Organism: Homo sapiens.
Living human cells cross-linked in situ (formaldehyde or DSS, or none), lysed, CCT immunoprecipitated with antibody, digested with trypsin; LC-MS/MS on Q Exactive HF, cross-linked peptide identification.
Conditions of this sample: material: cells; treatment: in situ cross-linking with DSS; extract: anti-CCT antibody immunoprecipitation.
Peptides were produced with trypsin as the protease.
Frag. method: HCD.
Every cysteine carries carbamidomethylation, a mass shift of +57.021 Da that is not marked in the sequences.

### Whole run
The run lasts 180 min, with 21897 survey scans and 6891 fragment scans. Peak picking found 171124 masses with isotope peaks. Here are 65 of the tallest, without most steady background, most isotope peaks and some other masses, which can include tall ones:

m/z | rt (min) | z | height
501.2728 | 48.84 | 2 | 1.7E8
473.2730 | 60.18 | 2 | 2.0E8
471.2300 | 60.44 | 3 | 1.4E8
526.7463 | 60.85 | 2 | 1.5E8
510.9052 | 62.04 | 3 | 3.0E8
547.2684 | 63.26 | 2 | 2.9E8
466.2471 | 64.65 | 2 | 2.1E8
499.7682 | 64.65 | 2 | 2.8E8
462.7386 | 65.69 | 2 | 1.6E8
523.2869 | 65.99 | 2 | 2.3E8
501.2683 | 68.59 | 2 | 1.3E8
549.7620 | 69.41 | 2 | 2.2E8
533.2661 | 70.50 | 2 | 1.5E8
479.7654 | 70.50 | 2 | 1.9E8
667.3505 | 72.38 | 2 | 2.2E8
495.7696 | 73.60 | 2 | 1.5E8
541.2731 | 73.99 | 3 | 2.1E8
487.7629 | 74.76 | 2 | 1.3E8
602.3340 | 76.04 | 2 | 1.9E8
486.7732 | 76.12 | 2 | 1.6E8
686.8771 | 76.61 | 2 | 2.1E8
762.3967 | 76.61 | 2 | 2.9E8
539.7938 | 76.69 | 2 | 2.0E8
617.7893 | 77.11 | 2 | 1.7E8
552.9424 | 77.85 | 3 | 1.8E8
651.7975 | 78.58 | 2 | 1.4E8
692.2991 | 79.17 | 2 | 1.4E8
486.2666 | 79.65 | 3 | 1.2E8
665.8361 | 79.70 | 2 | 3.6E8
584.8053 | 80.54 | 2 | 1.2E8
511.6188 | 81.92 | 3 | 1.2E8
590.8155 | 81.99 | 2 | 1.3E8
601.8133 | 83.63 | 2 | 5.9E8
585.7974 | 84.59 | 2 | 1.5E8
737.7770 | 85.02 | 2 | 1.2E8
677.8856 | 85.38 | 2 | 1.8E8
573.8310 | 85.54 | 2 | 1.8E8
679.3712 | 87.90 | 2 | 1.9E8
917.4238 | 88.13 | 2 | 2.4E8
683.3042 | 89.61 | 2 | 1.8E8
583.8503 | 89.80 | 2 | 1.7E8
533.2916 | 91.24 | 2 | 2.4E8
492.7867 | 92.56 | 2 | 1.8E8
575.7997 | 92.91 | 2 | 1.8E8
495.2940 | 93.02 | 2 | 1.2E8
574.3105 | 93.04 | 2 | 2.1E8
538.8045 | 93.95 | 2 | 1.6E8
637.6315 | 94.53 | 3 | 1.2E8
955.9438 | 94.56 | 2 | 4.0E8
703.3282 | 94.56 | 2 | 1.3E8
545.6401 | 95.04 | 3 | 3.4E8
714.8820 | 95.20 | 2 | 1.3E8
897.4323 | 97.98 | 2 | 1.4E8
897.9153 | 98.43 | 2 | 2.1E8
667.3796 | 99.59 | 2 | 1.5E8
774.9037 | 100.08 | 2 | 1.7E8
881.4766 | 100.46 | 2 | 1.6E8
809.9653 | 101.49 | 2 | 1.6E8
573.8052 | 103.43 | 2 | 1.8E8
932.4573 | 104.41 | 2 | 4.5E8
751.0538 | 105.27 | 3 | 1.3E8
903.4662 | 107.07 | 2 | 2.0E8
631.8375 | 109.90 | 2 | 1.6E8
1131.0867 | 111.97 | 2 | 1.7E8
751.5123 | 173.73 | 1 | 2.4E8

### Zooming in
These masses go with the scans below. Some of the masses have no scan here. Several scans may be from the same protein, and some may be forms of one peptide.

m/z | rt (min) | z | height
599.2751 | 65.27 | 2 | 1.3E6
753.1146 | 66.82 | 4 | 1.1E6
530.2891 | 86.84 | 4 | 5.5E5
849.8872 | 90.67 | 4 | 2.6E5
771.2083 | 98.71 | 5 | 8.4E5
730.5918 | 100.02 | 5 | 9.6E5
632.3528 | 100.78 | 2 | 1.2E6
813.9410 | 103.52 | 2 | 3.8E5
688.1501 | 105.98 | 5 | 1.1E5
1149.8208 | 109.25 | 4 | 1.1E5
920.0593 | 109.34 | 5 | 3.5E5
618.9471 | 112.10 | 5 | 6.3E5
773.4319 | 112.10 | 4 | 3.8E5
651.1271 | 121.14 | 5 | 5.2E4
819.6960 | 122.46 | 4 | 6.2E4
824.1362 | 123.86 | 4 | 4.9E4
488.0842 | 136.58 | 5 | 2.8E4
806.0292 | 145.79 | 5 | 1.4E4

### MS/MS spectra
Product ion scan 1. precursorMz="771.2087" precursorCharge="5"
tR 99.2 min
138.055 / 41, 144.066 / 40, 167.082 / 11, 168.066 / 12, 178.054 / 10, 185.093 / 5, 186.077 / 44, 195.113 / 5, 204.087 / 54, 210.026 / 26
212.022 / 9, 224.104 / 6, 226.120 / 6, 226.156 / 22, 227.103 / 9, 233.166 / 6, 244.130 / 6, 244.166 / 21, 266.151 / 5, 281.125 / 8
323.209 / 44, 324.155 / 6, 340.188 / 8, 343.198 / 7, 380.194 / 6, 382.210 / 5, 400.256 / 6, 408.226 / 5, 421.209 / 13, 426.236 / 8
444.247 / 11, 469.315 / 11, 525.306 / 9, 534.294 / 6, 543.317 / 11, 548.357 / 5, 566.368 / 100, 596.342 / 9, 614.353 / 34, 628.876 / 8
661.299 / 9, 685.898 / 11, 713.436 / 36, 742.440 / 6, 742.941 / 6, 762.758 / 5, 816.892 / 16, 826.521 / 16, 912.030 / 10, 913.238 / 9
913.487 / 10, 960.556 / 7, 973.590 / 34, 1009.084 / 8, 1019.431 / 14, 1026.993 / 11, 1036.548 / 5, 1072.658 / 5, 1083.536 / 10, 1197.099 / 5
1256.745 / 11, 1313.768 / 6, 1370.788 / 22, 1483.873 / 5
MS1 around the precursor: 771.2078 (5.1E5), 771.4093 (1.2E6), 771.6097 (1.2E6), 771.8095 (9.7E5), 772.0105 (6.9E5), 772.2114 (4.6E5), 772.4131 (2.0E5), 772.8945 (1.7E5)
Peptide call: unidentified

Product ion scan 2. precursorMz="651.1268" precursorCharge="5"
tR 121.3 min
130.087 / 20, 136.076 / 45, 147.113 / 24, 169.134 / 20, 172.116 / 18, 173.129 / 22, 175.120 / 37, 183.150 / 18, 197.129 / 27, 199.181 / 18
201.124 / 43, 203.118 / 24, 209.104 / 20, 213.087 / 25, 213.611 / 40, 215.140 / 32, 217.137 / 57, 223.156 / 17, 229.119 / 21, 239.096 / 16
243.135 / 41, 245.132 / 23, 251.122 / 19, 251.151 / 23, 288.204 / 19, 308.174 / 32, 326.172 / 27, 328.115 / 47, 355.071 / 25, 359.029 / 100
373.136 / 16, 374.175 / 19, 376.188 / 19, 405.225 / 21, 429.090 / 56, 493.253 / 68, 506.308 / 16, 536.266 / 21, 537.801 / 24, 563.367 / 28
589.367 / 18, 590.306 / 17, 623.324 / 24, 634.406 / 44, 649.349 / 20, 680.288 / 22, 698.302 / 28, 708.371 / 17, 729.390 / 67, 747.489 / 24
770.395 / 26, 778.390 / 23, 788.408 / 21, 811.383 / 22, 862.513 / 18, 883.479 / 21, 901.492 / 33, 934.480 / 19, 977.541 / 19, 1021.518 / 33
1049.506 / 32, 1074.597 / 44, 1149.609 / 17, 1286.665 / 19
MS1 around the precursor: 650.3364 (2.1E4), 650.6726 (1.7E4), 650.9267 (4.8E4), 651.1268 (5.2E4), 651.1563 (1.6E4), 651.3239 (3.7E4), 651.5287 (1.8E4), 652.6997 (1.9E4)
Peptide call: QDEPIDLFMIEIMEMKHKSETDTSLIR at M+2
Chance of being right: 90%
Protein: T-complex protein 1 subunit zeta (CCT6A, P40227)
What each peak is: [(175.120, "y1"), (1021.518, "y9"), (698.302, "b6"), (680.288, "b6-H2O"), (811.383, "b7"), (788.408, "y7-NH3"), (934.480, "y8"), (1286.665, "y11"), (288.204, "y2"), (589.367, "y5"), (1149.609, "y10"), (373.136, "b3")]

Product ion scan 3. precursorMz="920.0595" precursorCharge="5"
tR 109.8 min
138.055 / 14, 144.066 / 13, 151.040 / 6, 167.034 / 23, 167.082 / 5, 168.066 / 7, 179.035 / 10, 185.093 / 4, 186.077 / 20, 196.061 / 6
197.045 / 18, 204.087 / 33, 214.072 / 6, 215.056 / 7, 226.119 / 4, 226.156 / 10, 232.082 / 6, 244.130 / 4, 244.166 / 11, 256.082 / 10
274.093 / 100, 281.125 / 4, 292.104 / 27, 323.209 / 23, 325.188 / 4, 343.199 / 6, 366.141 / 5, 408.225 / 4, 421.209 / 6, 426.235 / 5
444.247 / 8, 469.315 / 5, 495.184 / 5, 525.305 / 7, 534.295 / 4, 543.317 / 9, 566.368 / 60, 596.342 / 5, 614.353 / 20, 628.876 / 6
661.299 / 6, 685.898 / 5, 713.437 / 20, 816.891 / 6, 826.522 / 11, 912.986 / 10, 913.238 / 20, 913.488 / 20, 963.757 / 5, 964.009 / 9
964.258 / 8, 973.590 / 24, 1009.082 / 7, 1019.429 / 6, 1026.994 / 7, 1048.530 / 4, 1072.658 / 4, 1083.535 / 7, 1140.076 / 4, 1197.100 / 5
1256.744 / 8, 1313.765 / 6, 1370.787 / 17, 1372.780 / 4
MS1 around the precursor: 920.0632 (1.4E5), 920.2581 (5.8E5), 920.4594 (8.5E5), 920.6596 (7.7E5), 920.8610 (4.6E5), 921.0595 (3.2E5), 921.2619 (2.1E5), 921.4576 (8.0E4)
Peptide call: VDKTVAPSTCSKPTCPPPELLGGPSVFIFPPKPK with O-linked sugar of composition HexNAc1Hex1NeuAc2 (+947.323 Da); the site is not settled
Chance of being right: 90%
What each peak is: [(274.093, "NeuAc-H2O"), (566.368, "y5"), (204.087, "HexNAc"), (292.104, "NeuAc"), (973.590, "y8"), (323.209, "PPK internal"), (186.077, "HexNAc-H2O"), (713.437, "y6"), (614.353, "b6"), (913.488, "Y0++++ 13C2"), (913.238, "Y0++++ 13C"), (1370.787, "y13"), (138.055, "HexNAc fragment"), (144.066, "HexNAc fragment"), (244.166, "y2"), (826.522, "y7"), (912.986, "Y0++++"), (226.156, "y2-H2O"), (543.317, "b5"), (964.009, "Y1++++ 13C"), (964.258, "Y1++++ 13C2"), (1256.744, "y11"), (444.247, "b4"), (525.305, "b5-H2O"), (1026.994, "b19++"), (1083.535, "b20++"), (168.066, "HexNAc-2H2O"), (1009.082, "y19++"), (343.199, "b3"), (1313.765, "y12"), (661.299, "PSTCSK internal"), (816.891, "b15++"), (628.876, "y11++"), (421.209, "PPPE internal"), (596.342, "b6-H2O"), (1197.100, "b23++"), (469.315, "y4"), (685.898, "y13++"), (366.141, "HexHexNAc"), (167.082, "PS-H2O internal"), (426.235, "b4-H2O"), (963.757, "Y1++++"), (244.130, "DK internal"), (1140.076, "b21++"), (325.188, "b3-H2O"), (185.093, "PS internal"), (534.295, "PPPEL internal"), (1072.658, "y9")]

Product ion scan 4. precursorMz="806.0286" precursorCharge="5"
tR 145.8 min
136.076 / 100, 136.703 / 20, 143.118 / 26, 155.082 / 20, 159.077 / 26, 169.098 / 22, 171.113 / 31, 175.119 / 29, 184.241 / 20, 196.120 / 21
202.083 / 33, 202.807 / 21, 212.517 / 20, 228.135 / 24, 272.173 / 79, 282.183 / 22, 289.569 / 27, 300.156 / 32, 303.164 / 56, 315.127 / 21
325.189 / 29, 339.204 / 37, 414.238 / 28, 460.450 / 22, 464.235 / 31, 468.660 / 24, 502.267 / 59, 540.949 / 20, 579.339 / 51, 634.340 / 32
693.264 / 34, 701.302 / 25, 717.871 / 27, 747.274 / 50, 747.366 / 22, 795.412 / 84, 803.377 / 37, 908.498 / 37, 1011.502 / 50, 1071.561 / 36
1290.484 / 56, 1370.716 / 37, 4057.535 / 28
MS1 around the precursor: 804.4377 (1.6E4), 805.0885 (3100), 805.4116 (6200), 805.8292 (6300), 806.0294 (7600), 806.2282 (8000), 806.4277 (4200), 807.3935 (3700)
Peptide call: VATAQDDITGDGTTSNVLIIGELLKQADLYISEGLHPR at M+2
Chance of being right: 55%
Protein: T-complex protein 1 subunit zeta (CCT6A, P40227), if the peptide is right
What each peak is: [(136.076, "Imm-Y"), (795.412, "y7"), (272.173, "y2"), (579.339, "y5"), (908.498, "y8"), (1370.716, "y12"), (1071.561, "y9"), (300.156, "IGE internal"), (171.113, "b2"), (175.119, "y1"), (325.189, "b4-H2O"), (414.238, "SNVL internal"), (143.118, "a2")]

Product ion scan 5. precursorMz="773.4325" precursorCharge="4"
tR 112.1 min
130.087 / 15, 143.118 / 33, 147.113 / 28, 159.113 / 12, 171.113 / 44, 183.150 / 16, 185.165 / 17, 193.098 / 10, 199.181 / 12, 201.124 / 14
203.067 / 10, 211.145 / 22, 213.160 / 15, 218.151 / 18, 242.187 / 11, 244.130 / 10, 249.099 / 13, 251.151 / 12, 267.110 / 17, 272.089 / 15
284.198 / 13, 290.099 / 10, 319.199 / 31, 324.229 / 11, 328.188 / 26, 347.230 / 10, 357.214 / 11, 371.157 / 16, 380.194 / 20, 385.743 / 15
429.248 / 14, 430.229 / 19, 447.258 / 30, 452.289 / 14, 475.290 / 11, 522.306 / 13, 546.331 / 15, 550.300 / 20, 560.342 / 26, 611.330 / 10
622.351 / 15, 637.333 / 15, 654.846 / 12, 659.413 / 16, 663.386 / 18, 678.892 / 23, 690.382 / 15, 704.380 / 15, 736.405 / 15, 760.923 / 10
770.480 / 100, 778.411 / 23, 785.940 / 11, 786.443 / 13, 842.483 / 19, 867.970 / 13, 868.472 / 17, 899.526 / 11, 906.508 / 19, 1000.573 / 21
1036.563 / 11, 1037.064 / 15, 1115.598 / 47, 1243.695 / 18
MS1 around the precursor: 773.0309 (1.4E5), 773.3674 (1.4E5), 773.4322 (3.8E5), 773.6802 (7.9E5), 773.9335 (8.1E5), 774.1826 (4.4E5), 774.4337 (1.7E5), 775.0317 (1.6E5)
Peptide call: VAIEHLDKISDSVLVDIKDTEPLIQTAK
Chance of being right: 99%
Protein: T-complex protein 1 subunit epsilon (CCT5, P48643)
What each peak is: [(770.480, "y7"), (1115.598, "y10"), (171.113, "b2"), (143.118, "a2"), (319.199, "y3"), (447.258, "y4"), (147.113, "y1"), (560.342, "y5"), (328.188, "LVD internal"), (778.411, "b7"), (678.892, "y12++"), (211.145, "PL internal"), (1000.573, "y9"), (380.194, "IEH internal"), (550.300, "b5"), (906.508, "b8"), (842.483, "y15++"), (430.229, "y4-NH3"), (663.386, "b6"), (218.151, "y2"), (1243.695, "y11"), (185.165, "VL-CO internal"), (267.110, "EH internal"), (868.472, "b16++ 13C"), (183.150, "PL-CO internal"), (385.743, "y7++"), (622.351, "y11++"), (130.087, "y1-NH3"), (213.160, "VL internal"), (272.089, "SDS-H2O internal"), (1037.064, "b19-H2O++"), (736.405, "y13++"), (704.380, "b13++"), (201.124, "y2-NH3"), (452.289, "PLIQ internal"), (429.248, "y4-H2O"), (522.306, "a5"), (786.443, "y14++ 13C"), (284.198, "b3"), (867.970, "b16++"), (249.099, "EH-H2O internal"), (251.151, "HL internal"), (654.846, "b12++"), (899.526, "y8"), (242.187, "KI internal"), (324.229, "PLI internal"), (785.940, "y14++"), (357.214, "LDK internal"), (1036.563, "y19++"), (244.130, "DK internal"), (203.067, "SD internal"), (290.099, "SDS internal"), (760.923, "b14++"), (611.330, "b11++")]

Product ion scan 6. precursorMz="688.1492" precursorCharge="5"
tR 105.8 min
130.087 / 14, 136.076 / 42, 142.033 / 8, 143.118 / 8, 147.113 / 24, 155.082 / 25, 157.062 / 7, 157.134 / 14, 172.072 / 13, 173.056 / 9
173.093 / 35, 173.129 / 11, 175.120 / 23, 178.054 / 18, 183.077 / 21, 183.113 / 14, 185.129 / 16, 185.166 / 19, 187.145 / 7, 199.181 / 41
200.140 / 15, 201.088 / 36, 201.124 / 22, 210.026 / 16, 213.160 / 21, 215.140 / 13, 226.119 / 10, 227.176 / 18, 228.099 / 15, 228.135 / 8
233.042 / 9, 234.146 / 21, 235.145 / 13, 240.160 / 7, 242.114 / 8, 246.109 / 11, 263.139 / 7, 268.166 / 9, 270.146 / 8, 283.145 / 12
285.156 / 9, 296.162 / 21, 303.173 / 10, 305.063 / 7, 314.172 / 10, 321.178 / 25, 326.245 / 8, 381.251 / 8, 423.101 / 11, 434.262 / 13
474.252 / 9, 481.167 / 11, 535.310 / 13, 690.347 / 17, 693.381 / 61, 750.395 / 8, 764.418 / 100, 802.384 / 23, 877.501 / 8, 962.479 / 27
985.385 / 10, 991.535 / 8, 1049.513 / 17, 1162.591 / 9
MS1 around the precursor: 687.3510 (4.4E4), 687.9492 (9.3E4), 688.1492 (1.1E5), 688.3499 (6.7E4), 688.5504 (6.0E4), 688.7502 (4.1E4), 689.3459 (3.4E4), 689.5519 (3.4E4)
Peptide call: EALLSSAVDHGSDEVKFRQDLM[Oxidation]NIAGTTLSSK at M+1
Chance of being right: 80%
Protein: T-complex protein 1 subunit beta (CCT2, P78371), if the peptide is right
What each peak is: [(764.418, "y8"), (693.381, "y7"), (199.181, "LL-CO internal"), (201.088, "b2"), (173.093, "a2"), (962.479, "b18-H2O++"), (321.178, "y3"), (147.113, "y1"), (201.124, "LS internal"), (183.077, "b2-H2O"), (296.162, "b3-H2O"), (234.146, "y2"), (227.176, "LL internal"), (185.129, "AL internal"), (200.140, "NI-CO internal"), (228.099, "SSA-H2O internal"), (183.113, "LS-H2O internal"), (157.134, "AL-CO internal"), (130.087, "y1-NH3"), (535.310, "y5"), (215.140, "TL internal"), (434.262, "y4"), (173.129, "LS-CO internal"), (246.109, "SSA internal"), (314.172, "b3"), (228.135, "NI internal"), (877.501, "y9"), (187.145, "TL-CO internal")]

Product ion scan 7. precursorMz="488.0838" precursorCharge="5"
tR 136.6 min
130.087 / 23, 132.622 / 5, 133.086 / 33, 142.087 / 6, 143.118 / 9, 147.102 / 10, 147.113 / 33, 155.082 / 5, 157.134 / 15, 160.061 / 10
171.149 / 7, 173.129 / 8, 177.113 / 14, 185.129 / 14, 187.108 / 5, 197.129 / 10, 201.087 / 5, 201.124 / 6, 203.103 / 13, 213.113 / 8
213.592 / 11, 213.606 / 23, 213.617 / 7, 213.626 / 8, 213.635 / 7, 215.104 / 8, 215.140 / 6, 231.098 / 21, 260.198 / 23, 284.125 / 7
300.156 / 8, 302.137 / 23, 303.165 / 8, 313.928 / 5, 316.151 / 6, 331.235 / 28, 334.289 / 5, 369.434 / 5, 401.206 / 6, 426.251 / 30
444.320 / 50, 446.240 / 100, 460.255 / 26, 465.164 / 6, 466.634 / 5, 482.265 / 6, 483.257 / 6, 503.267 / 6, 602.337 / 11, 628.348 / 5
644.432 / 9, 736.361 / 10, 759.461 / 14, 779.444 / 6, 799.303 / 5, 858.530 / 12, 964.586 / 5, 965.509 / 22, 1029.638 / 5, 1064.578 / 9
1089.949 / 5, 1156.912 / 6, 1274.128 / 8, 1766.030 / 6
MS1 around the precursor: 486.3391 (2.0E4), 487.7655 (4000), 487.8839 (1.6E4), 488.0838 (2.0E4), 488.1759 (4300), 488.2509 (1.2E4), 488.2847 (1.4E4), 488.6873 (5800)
Peptide call: TKVHAELADVLTEAVVDSILAIK at M+1
Chance of being right: 90%
Protein: T-complex protein 1 subunit zeta (CCT6A, P40227)
What each peak is: [(444.320, "y4"), (147.113, "y1"), (331.235, "y3"), (130.087, "y1-NH3"), (260.198, "y2"), (302.137, "TEA internal"), (965.509, "b9"), (759.461, "y7"), (858.530, "y8"), (1064.578, "b10"), (644.432, "y6"), (300.156, "LAD internal"), (284.125, "TEA-H2O internal"), (316.151, "DSI internal"), (483.257, "b9++"), (779.444, "b7"), (401.206, "TEAV internal")]

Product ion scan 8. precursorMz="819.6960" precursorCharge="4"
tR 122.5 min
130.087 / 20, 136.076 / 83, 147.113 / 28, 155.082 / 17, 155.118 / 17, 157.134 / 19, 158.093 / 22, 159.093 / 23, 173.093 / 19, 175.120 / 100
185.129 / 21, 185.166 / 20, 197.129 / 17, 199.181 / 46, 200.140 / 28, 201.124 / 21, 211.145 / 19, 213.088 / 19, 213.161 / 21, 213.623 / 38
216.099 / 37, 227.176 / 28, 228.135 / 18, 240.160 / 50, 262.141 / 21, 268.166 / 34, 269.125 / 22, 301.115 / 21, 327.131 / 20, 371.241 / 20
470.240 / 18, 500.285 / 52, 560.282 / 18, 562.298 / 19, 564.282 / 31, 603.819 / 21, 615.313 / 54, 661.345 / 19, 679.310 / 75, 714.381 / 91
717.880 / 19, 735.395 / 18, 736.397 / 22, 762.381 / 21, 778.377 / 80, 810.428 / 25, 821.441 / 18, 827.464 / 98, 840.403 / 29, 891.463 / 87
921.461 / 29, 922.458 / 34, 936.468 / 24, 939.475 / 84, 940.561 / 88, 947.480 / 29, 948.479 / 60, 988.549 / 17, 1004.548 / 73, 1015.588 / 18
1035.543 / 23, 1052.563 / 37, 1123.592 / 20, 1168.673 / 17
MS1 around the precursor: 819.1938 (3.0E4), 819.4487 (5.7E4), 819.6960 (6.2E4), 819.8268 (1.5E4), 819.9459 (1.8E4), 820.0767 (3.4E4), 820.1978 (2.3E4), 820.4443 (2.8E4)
Peptide call: GSGNLEAIHIIKKLGGSLADSYLDEGFLLDK at M+2
Chance of being right: 50%
Other contenders: GSGN[Deamidated]LEAIHIIKKLGGSLADSYLDEGFLLDK at M+1 - 5%
A deamidated peptide is hard to tell from a heavier isotope of the unmodified one.
Protein: T-complex protein 1 subunit beta (CCT2, P78371), if the peptide is right
What each peak is (top candidate): [(136.076, "Imm-Y"), (948.479, "y18-NH3++"), (147.113, "y1"), (936.468, "y8"), (262.141, "y2"), (130.087, "y1-NH3"), (821.441, "y7")]

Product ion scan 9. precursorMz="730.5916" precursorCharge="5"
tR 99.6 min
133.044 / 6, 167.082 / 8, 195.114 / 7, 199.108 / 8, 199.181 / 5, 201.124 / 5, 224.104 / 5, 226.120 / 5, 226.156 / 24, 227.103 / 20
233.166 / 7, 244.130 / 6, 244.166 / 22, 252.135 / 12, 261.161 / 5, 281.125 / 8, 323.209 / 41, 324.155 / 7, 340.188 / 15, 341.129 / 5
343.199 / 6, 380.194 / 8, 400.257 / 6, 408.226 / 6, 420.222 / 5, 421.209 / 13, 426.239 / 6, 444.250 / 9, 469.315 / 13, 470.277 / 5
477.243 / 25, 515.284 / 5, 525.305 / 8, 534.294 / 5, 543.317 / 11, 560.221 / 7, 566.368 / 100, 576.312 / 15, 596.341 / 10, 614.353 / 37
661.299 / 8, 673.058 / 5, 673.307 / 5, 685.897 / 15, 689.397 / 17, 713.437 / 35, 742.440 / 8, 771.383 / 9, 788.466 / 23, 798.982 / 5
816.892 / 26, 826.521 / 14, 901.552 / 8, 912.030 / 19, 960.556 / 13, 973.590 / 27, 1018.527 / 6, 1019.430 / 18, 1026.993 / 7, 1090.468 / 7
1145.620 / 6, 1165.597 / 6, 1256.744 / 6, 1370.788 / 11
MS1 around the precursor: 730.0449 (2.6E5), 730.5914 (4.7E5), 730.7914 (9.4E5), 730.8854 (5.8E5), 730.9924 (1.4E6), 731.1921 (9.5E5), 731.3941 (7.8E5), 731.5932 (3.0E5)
Peptide call: VDKTVAPSTCSKPTCPPPELLGGPSVFIFPPKPK
Chance of being right: 99%
What each peak is: [(566.368, "y5"), (323.209, "PPK internal"), (614.353, "b6"), (713.437, "y6"), (973.590, "y8"), (816.892, "b15++"), (226.156, "y2-H2O"), (244.166, "y2"), (227.103, "PE internal"), (912.030, "y17++"), (340.188, "PEL internal"), (685.897, "y13++"), (826.521, "y7"), (421.209, "PPPE internal"), (960.556, "y18++"), (469.315, "y4"), (1370.788, "y13"), (543.317, "b5"), (596.341, "b6-H2O"), (444.250, "b4"), (525.305, "b5-H2O"), (742.440, "y14++"), (661.299, "PSTCSK internal"), (199.108, "PT internal"), (324.155, "PPE internal"), (1026.993, "b19++"), (195.114, "PP internal"), (233.166, "FI-CO internal"), (133.044, "Imm-C(cam)"), (1256.744, "y11"), (426.239, "b4-H2O"), (343.199, "b3"), (244.130, "DK internal"), (1145.620, "y32+++"), (400.257, "KTVA internal"), (408.226, "FIF internal"), (470.277, "FPPK internal"), (201.124, "TV internal"), (798.982, "y15++"), (534.294, "PPPEL internal"), (673.058, "y19+++"), (261.161, "FI internal")]

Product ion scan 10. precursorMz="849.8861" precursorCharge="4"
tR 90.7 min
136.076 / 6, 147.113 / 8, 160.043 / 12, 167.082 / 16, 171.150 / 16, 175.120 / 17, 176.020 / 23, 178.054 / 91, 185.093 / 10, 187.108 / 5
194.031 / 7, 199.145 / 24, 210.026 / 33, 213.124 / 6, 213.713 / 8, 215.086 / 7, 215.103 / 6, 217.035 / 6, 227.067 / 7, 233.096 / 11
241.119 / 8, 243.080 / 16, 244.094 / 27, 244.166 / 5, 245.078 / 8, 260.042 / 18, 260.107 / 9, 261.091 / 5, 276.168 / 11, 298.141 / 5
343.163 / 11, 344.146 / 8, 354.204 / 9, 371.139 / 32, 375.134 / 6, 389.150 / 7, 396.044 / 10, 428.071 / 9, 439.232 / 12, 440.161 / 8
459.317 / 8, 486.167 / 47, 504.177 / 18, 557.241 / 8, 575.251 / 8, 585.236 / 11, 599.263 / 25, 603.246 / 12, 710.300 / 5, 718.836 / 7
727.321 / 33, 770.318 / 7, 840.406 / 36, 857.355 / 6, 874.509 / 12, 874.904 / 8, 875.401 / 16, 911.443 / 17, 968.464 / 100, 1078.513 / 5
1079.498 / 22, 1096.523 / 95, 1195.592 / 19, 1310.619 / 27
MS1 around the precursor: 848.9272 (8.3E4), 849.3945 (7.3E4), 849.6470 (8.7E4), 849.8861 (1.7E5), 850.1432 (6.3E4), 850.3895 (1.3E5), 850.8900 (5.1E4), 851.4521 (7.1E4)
Peptide call: SPTFADAYSNMGNTLKEMQDVQGALQCYTR
Chance of being right: 90%
Protein: UDP-N-acetylglucosamine--peptide N-acetylglucosaminyltransferase 110 kDa subunit (OGT, O15294)
What each peak is: [(968.464, "y8"), (1096.523, "y9"), (840.406, "y6"), (727.321, "y5"), (371.139, "EMQ-H2O internal"), (1310.619, "y11"), (244.094, "QD internal"), (599.263, "y4"), (1079.498, "y9-NH3"), (1195.592, "y10"), (504.177, "EMQD internal"), (911.443, "y7"), (175.120, "y1"), (243.080, "EM-H2O internal"), (167.082, "b2-H2O"), (439.232, "y3"), (343.163, "QDV internal"), (233.096, "EM-CO internal"), (276.168, "y2"), (185.093, "b2"), (260.107, "MQ internal"), (389.150, "EMQ internal"), (136.076, "Imm-Y"), (375.134, "MQD internal"), (215.103, "DV internal"), (261.091, "EM internal"), (187.108, "DV-CO internal"), (710.300, "y5-NH3"), (1078.513, "y9-H2O")]

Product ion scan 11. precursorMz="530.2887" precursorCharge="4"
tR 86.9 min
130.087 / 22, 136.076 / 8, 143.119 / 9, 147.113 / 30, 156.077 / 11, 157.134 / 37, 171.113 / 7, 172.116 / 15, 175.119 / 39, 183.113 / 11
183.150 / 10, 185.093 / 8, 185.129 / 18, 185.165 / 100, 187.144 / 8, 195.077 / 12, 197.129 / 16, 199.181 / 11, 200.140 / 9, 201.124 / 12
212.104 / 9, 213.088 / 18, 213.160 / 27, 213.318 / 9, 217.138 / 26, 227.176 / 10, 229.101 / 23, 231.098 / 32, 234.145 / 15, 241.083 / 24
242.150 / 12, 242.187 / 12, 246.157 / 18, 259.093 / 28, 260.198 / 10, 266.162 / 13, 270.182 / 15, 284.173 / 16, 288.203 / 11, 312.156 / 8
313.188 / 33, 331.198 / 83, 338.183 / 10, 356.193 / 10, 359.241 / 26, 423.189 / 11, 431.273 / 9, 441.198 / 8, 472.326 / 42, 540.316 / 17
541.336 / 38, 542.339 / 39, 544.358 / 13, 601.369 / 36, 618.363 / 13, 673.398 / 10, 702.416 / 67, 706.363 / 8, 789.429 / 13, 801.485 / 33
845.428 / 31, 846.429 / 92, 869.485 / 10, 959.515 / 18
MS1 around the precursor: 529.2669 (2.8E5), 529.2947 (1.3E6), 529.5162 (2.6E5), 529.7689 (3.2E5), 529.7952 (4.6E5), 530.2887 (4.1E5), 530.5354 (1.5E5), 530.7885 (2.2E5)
Peptide call: AIQINPAFADAHSNLASIHK
Chance of being right: 90%
Protein: UDP-N-acetylglucosamine--peptide N-acetylglucosaminyltransferase 110 kDa subunit (OGT, O15294)
What each peak is: [(157.134, "a2"), (313.188, "b3"), (147.113, "y1"), (130.087, "y1-NH3"), (185.129, "b2"), (540.316, "b5"), (284.173, "y2"), (266.162, "y2-H2O"), (869.485, "y8")]

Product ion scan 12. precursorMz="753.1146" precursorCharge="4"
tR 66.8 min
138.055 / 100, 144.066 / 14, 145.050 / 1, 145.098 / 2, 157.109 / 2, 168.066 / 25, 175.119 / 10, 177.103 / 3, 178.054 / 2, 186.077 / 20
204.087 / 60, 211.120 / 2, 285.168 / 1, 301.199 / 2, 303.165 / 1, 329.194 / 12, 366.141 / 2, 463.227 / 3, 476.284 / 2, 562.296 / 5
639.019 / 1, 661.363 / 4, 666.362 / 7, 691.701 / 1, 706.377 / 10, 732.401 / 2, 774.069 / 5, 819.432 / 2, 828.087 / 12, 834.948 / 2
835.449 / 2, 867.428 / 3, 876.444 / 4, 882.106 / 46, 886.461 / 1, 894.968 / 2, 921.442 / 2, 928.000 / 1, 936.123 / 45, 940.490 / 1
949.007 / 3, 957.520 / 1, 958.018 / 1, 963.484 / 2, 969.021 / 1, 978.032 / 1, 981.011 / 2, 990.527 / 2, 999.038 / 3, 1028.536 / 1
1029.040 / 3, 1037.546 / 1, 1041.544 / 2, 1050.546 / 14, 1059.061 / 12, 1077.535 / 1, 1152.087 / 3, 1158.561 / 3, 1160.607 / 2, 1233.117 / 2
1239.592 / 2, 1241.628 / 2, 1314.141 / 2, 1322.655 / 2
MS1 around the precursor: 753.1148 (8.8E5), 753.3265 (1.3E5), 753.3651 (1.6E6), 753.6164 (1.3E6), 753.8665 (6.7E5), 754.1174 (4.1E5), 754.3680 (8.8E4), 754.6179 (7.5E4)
Peptide call: TARPPLREQQFN[Glycan:HexNAc3Hex3]STIR
Chance of being right: 90%
What each peak is: [(138.055, "HexNAc fragment"), (204.087, "HexNAc"), (882.106, "Y4+++"), (936.123, "Y5+++"), (168.066, "HexNAc-2H2O"), (186.077, "HexNAc-H2O"), (144.066, "HexNAc fragment"), (828.087, "Y3+++"), (1059.061, "Y1++"), (329.194, "b3"), (706.377, "Y1+++"), (175.119, "y1"), (774.069, "Y2+++"), (1241.628, "Y3++"), (1322.655, "Y4++"), (1160.607, "b10-NH3"), (301.199, "a3"), (145.098, "a2"), (366.141, "HexHexNAc"), (476.284, "y4"), (157.109, "y1-H2O"), (958.018, "Y0++ 13C"), (957.520, "Y0++")]

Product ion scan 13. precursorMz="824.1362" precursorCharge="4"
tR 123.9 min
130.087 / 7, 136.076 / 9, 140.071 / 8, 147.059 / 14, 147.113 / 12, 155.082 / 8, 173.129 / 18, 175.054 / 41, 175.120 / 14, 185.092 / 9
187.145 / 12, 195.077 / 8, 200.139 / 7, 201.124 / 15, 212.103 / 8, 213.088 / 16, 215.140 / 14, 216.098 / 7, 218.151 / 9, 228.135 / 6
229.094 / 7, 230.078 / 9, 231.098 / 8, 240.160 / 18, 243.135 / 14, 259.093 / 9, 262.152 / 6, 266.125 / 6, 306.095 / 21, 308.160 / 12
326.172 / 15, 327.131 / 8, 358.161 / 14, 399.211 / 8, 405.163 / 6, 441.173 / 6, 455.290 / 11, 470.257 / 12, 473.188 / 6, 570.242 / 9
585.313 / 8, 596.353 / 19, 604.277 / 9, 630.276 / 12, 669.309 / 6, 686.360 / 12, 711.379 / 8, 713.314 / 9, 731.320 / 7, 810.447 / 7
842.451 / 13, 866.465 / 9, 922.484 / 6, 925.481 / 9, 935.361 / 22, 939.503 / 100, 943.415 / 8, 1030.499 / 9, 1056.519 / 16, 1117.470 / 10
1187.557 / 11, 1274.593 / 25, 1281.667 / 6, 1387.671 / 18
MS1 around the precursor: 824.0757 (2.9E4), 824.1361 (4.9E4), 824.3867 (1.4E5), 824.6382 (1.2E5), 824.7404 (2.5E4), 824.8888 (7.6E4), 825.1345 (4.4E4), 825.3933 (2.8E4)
Peptide call: [Carbamyl]-MMVDKDGDVTVTNDGATILSMMDVDHQIAK
Chance of being right: 90%
Protein: T-complex protein 1 subunit epsilon (CCT5, P48643)
What each peak is: [(175.054, "b1"), (1274.593, "y11"), (935.361, "b8"), (306.095, "b2"), (596.353, "y5"), (1387.671, "y12"), (1056.519, "y9"), (201.124, "y2-NH3"), (147.059, "a1"), (147.113, "y1"), (630.276, "b5-H2O"), (1187.557, "y10"), (1117.470, "b10-H2O"), (925.481, "y8"), (1030.499, "y19++"), (218.151, "y2"), (711.379, "y6"), (130.087, "y1-NH3"), (200.139, "y2-H2O"), (810.447, "y7"), (405.163, "b3")]

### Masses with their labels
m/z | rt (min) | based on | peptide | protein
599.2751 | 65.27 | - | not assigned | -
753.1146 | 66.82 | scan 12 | TARPPLREQQFN[Glycan:HexNAc3Hex3]STIR | -
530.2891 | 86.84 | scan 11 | AIQINPAFADAHSNLASIHK | OGT
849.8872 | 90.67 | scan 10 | SPTFADAYSNMGNTLKEMQDVQGALQCYTR | OGT
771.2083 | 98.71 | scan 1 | not assigned | -
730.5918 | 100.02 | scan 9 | VDKTVAPSTCSKPTCPPPELLGGPSVFIFPPKPK | -
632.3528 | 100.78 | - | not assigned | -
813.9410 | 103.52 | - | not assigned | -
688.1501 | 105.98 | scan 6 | EALLSSAVDHGSDEVKFRQDLM[Oxidation]NIAGTTLSSK at M+1 (uncertain) | CCT2, if the peptide is right
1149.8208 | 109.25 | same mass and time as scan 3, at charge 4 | VDKTVAPSTCSKPTCPPPELLGGPSVFIFPPKPK and O-linked sugar of composition HexNAc1Hex1NeuAc2 (+947.323 Da), position not fixed by the fragments | -
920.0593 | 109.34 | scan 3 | VDKTVAPSTCSKPTCPPPELLGGPSVFIFPPKPK plus O-linked sugar of composition HexNAc1Hex1NeuAc2 (+947.323 Da), site not determined | -
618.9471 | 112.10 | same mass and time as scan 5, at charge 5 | VAIEHLDKISDSVLVDIKDTEPLIQTAK | CCT5
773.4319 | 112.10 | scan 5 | VAIEHLDKISDSVLVDIKDTEPLIQTAK | CCT5
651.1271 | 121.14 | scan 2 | QDEPIDLFMIEIMEMKHKSETDTSLIR at M+2 | CCT6A
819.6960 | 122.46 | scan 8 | GSGNLEAIHIIKKLGGSLADSYLDEGFLLDK at M+2 (uncertain) | CCT2, if the peptide is right
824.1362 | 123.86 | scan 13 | [Carbamyl]-MMVDKDGDVTVTNDGATILSMMDVDHQIAK | CCT5
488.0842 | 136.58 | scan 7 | TKVHAELADVLTEAVVDSILAIK at M+1 | CCT6A
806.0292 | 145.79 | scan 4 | VATAQDDITGDGTTSNVLIIGELLKQADLYISEGLHPR at M+2 (uncertain) | CCT6A, if the peptide is right

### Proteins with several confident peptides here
- Scans 2 and 7: 2 peptides of T-complex protein 1 subunit zeta (CCT6A, P40227). These scans cover residues 158-180 and 182-208 of its 531 residues. Scan 4 may belong here too.
- Scans 5 and 13: 2 peptides of T-complex protein 1 subunit epsilon (CCT5, P48643). These scans cover residues 60-89 and 143-170 of its 541 residues.
- Scans 10 and 11: 2 peptides of UDP-N-acetylglucosamine--peptide N-acetylglucosaminyltransferase 110 kDa subunit (OGT, O15294). These scans cover residues 391-440 of its 1046 residues.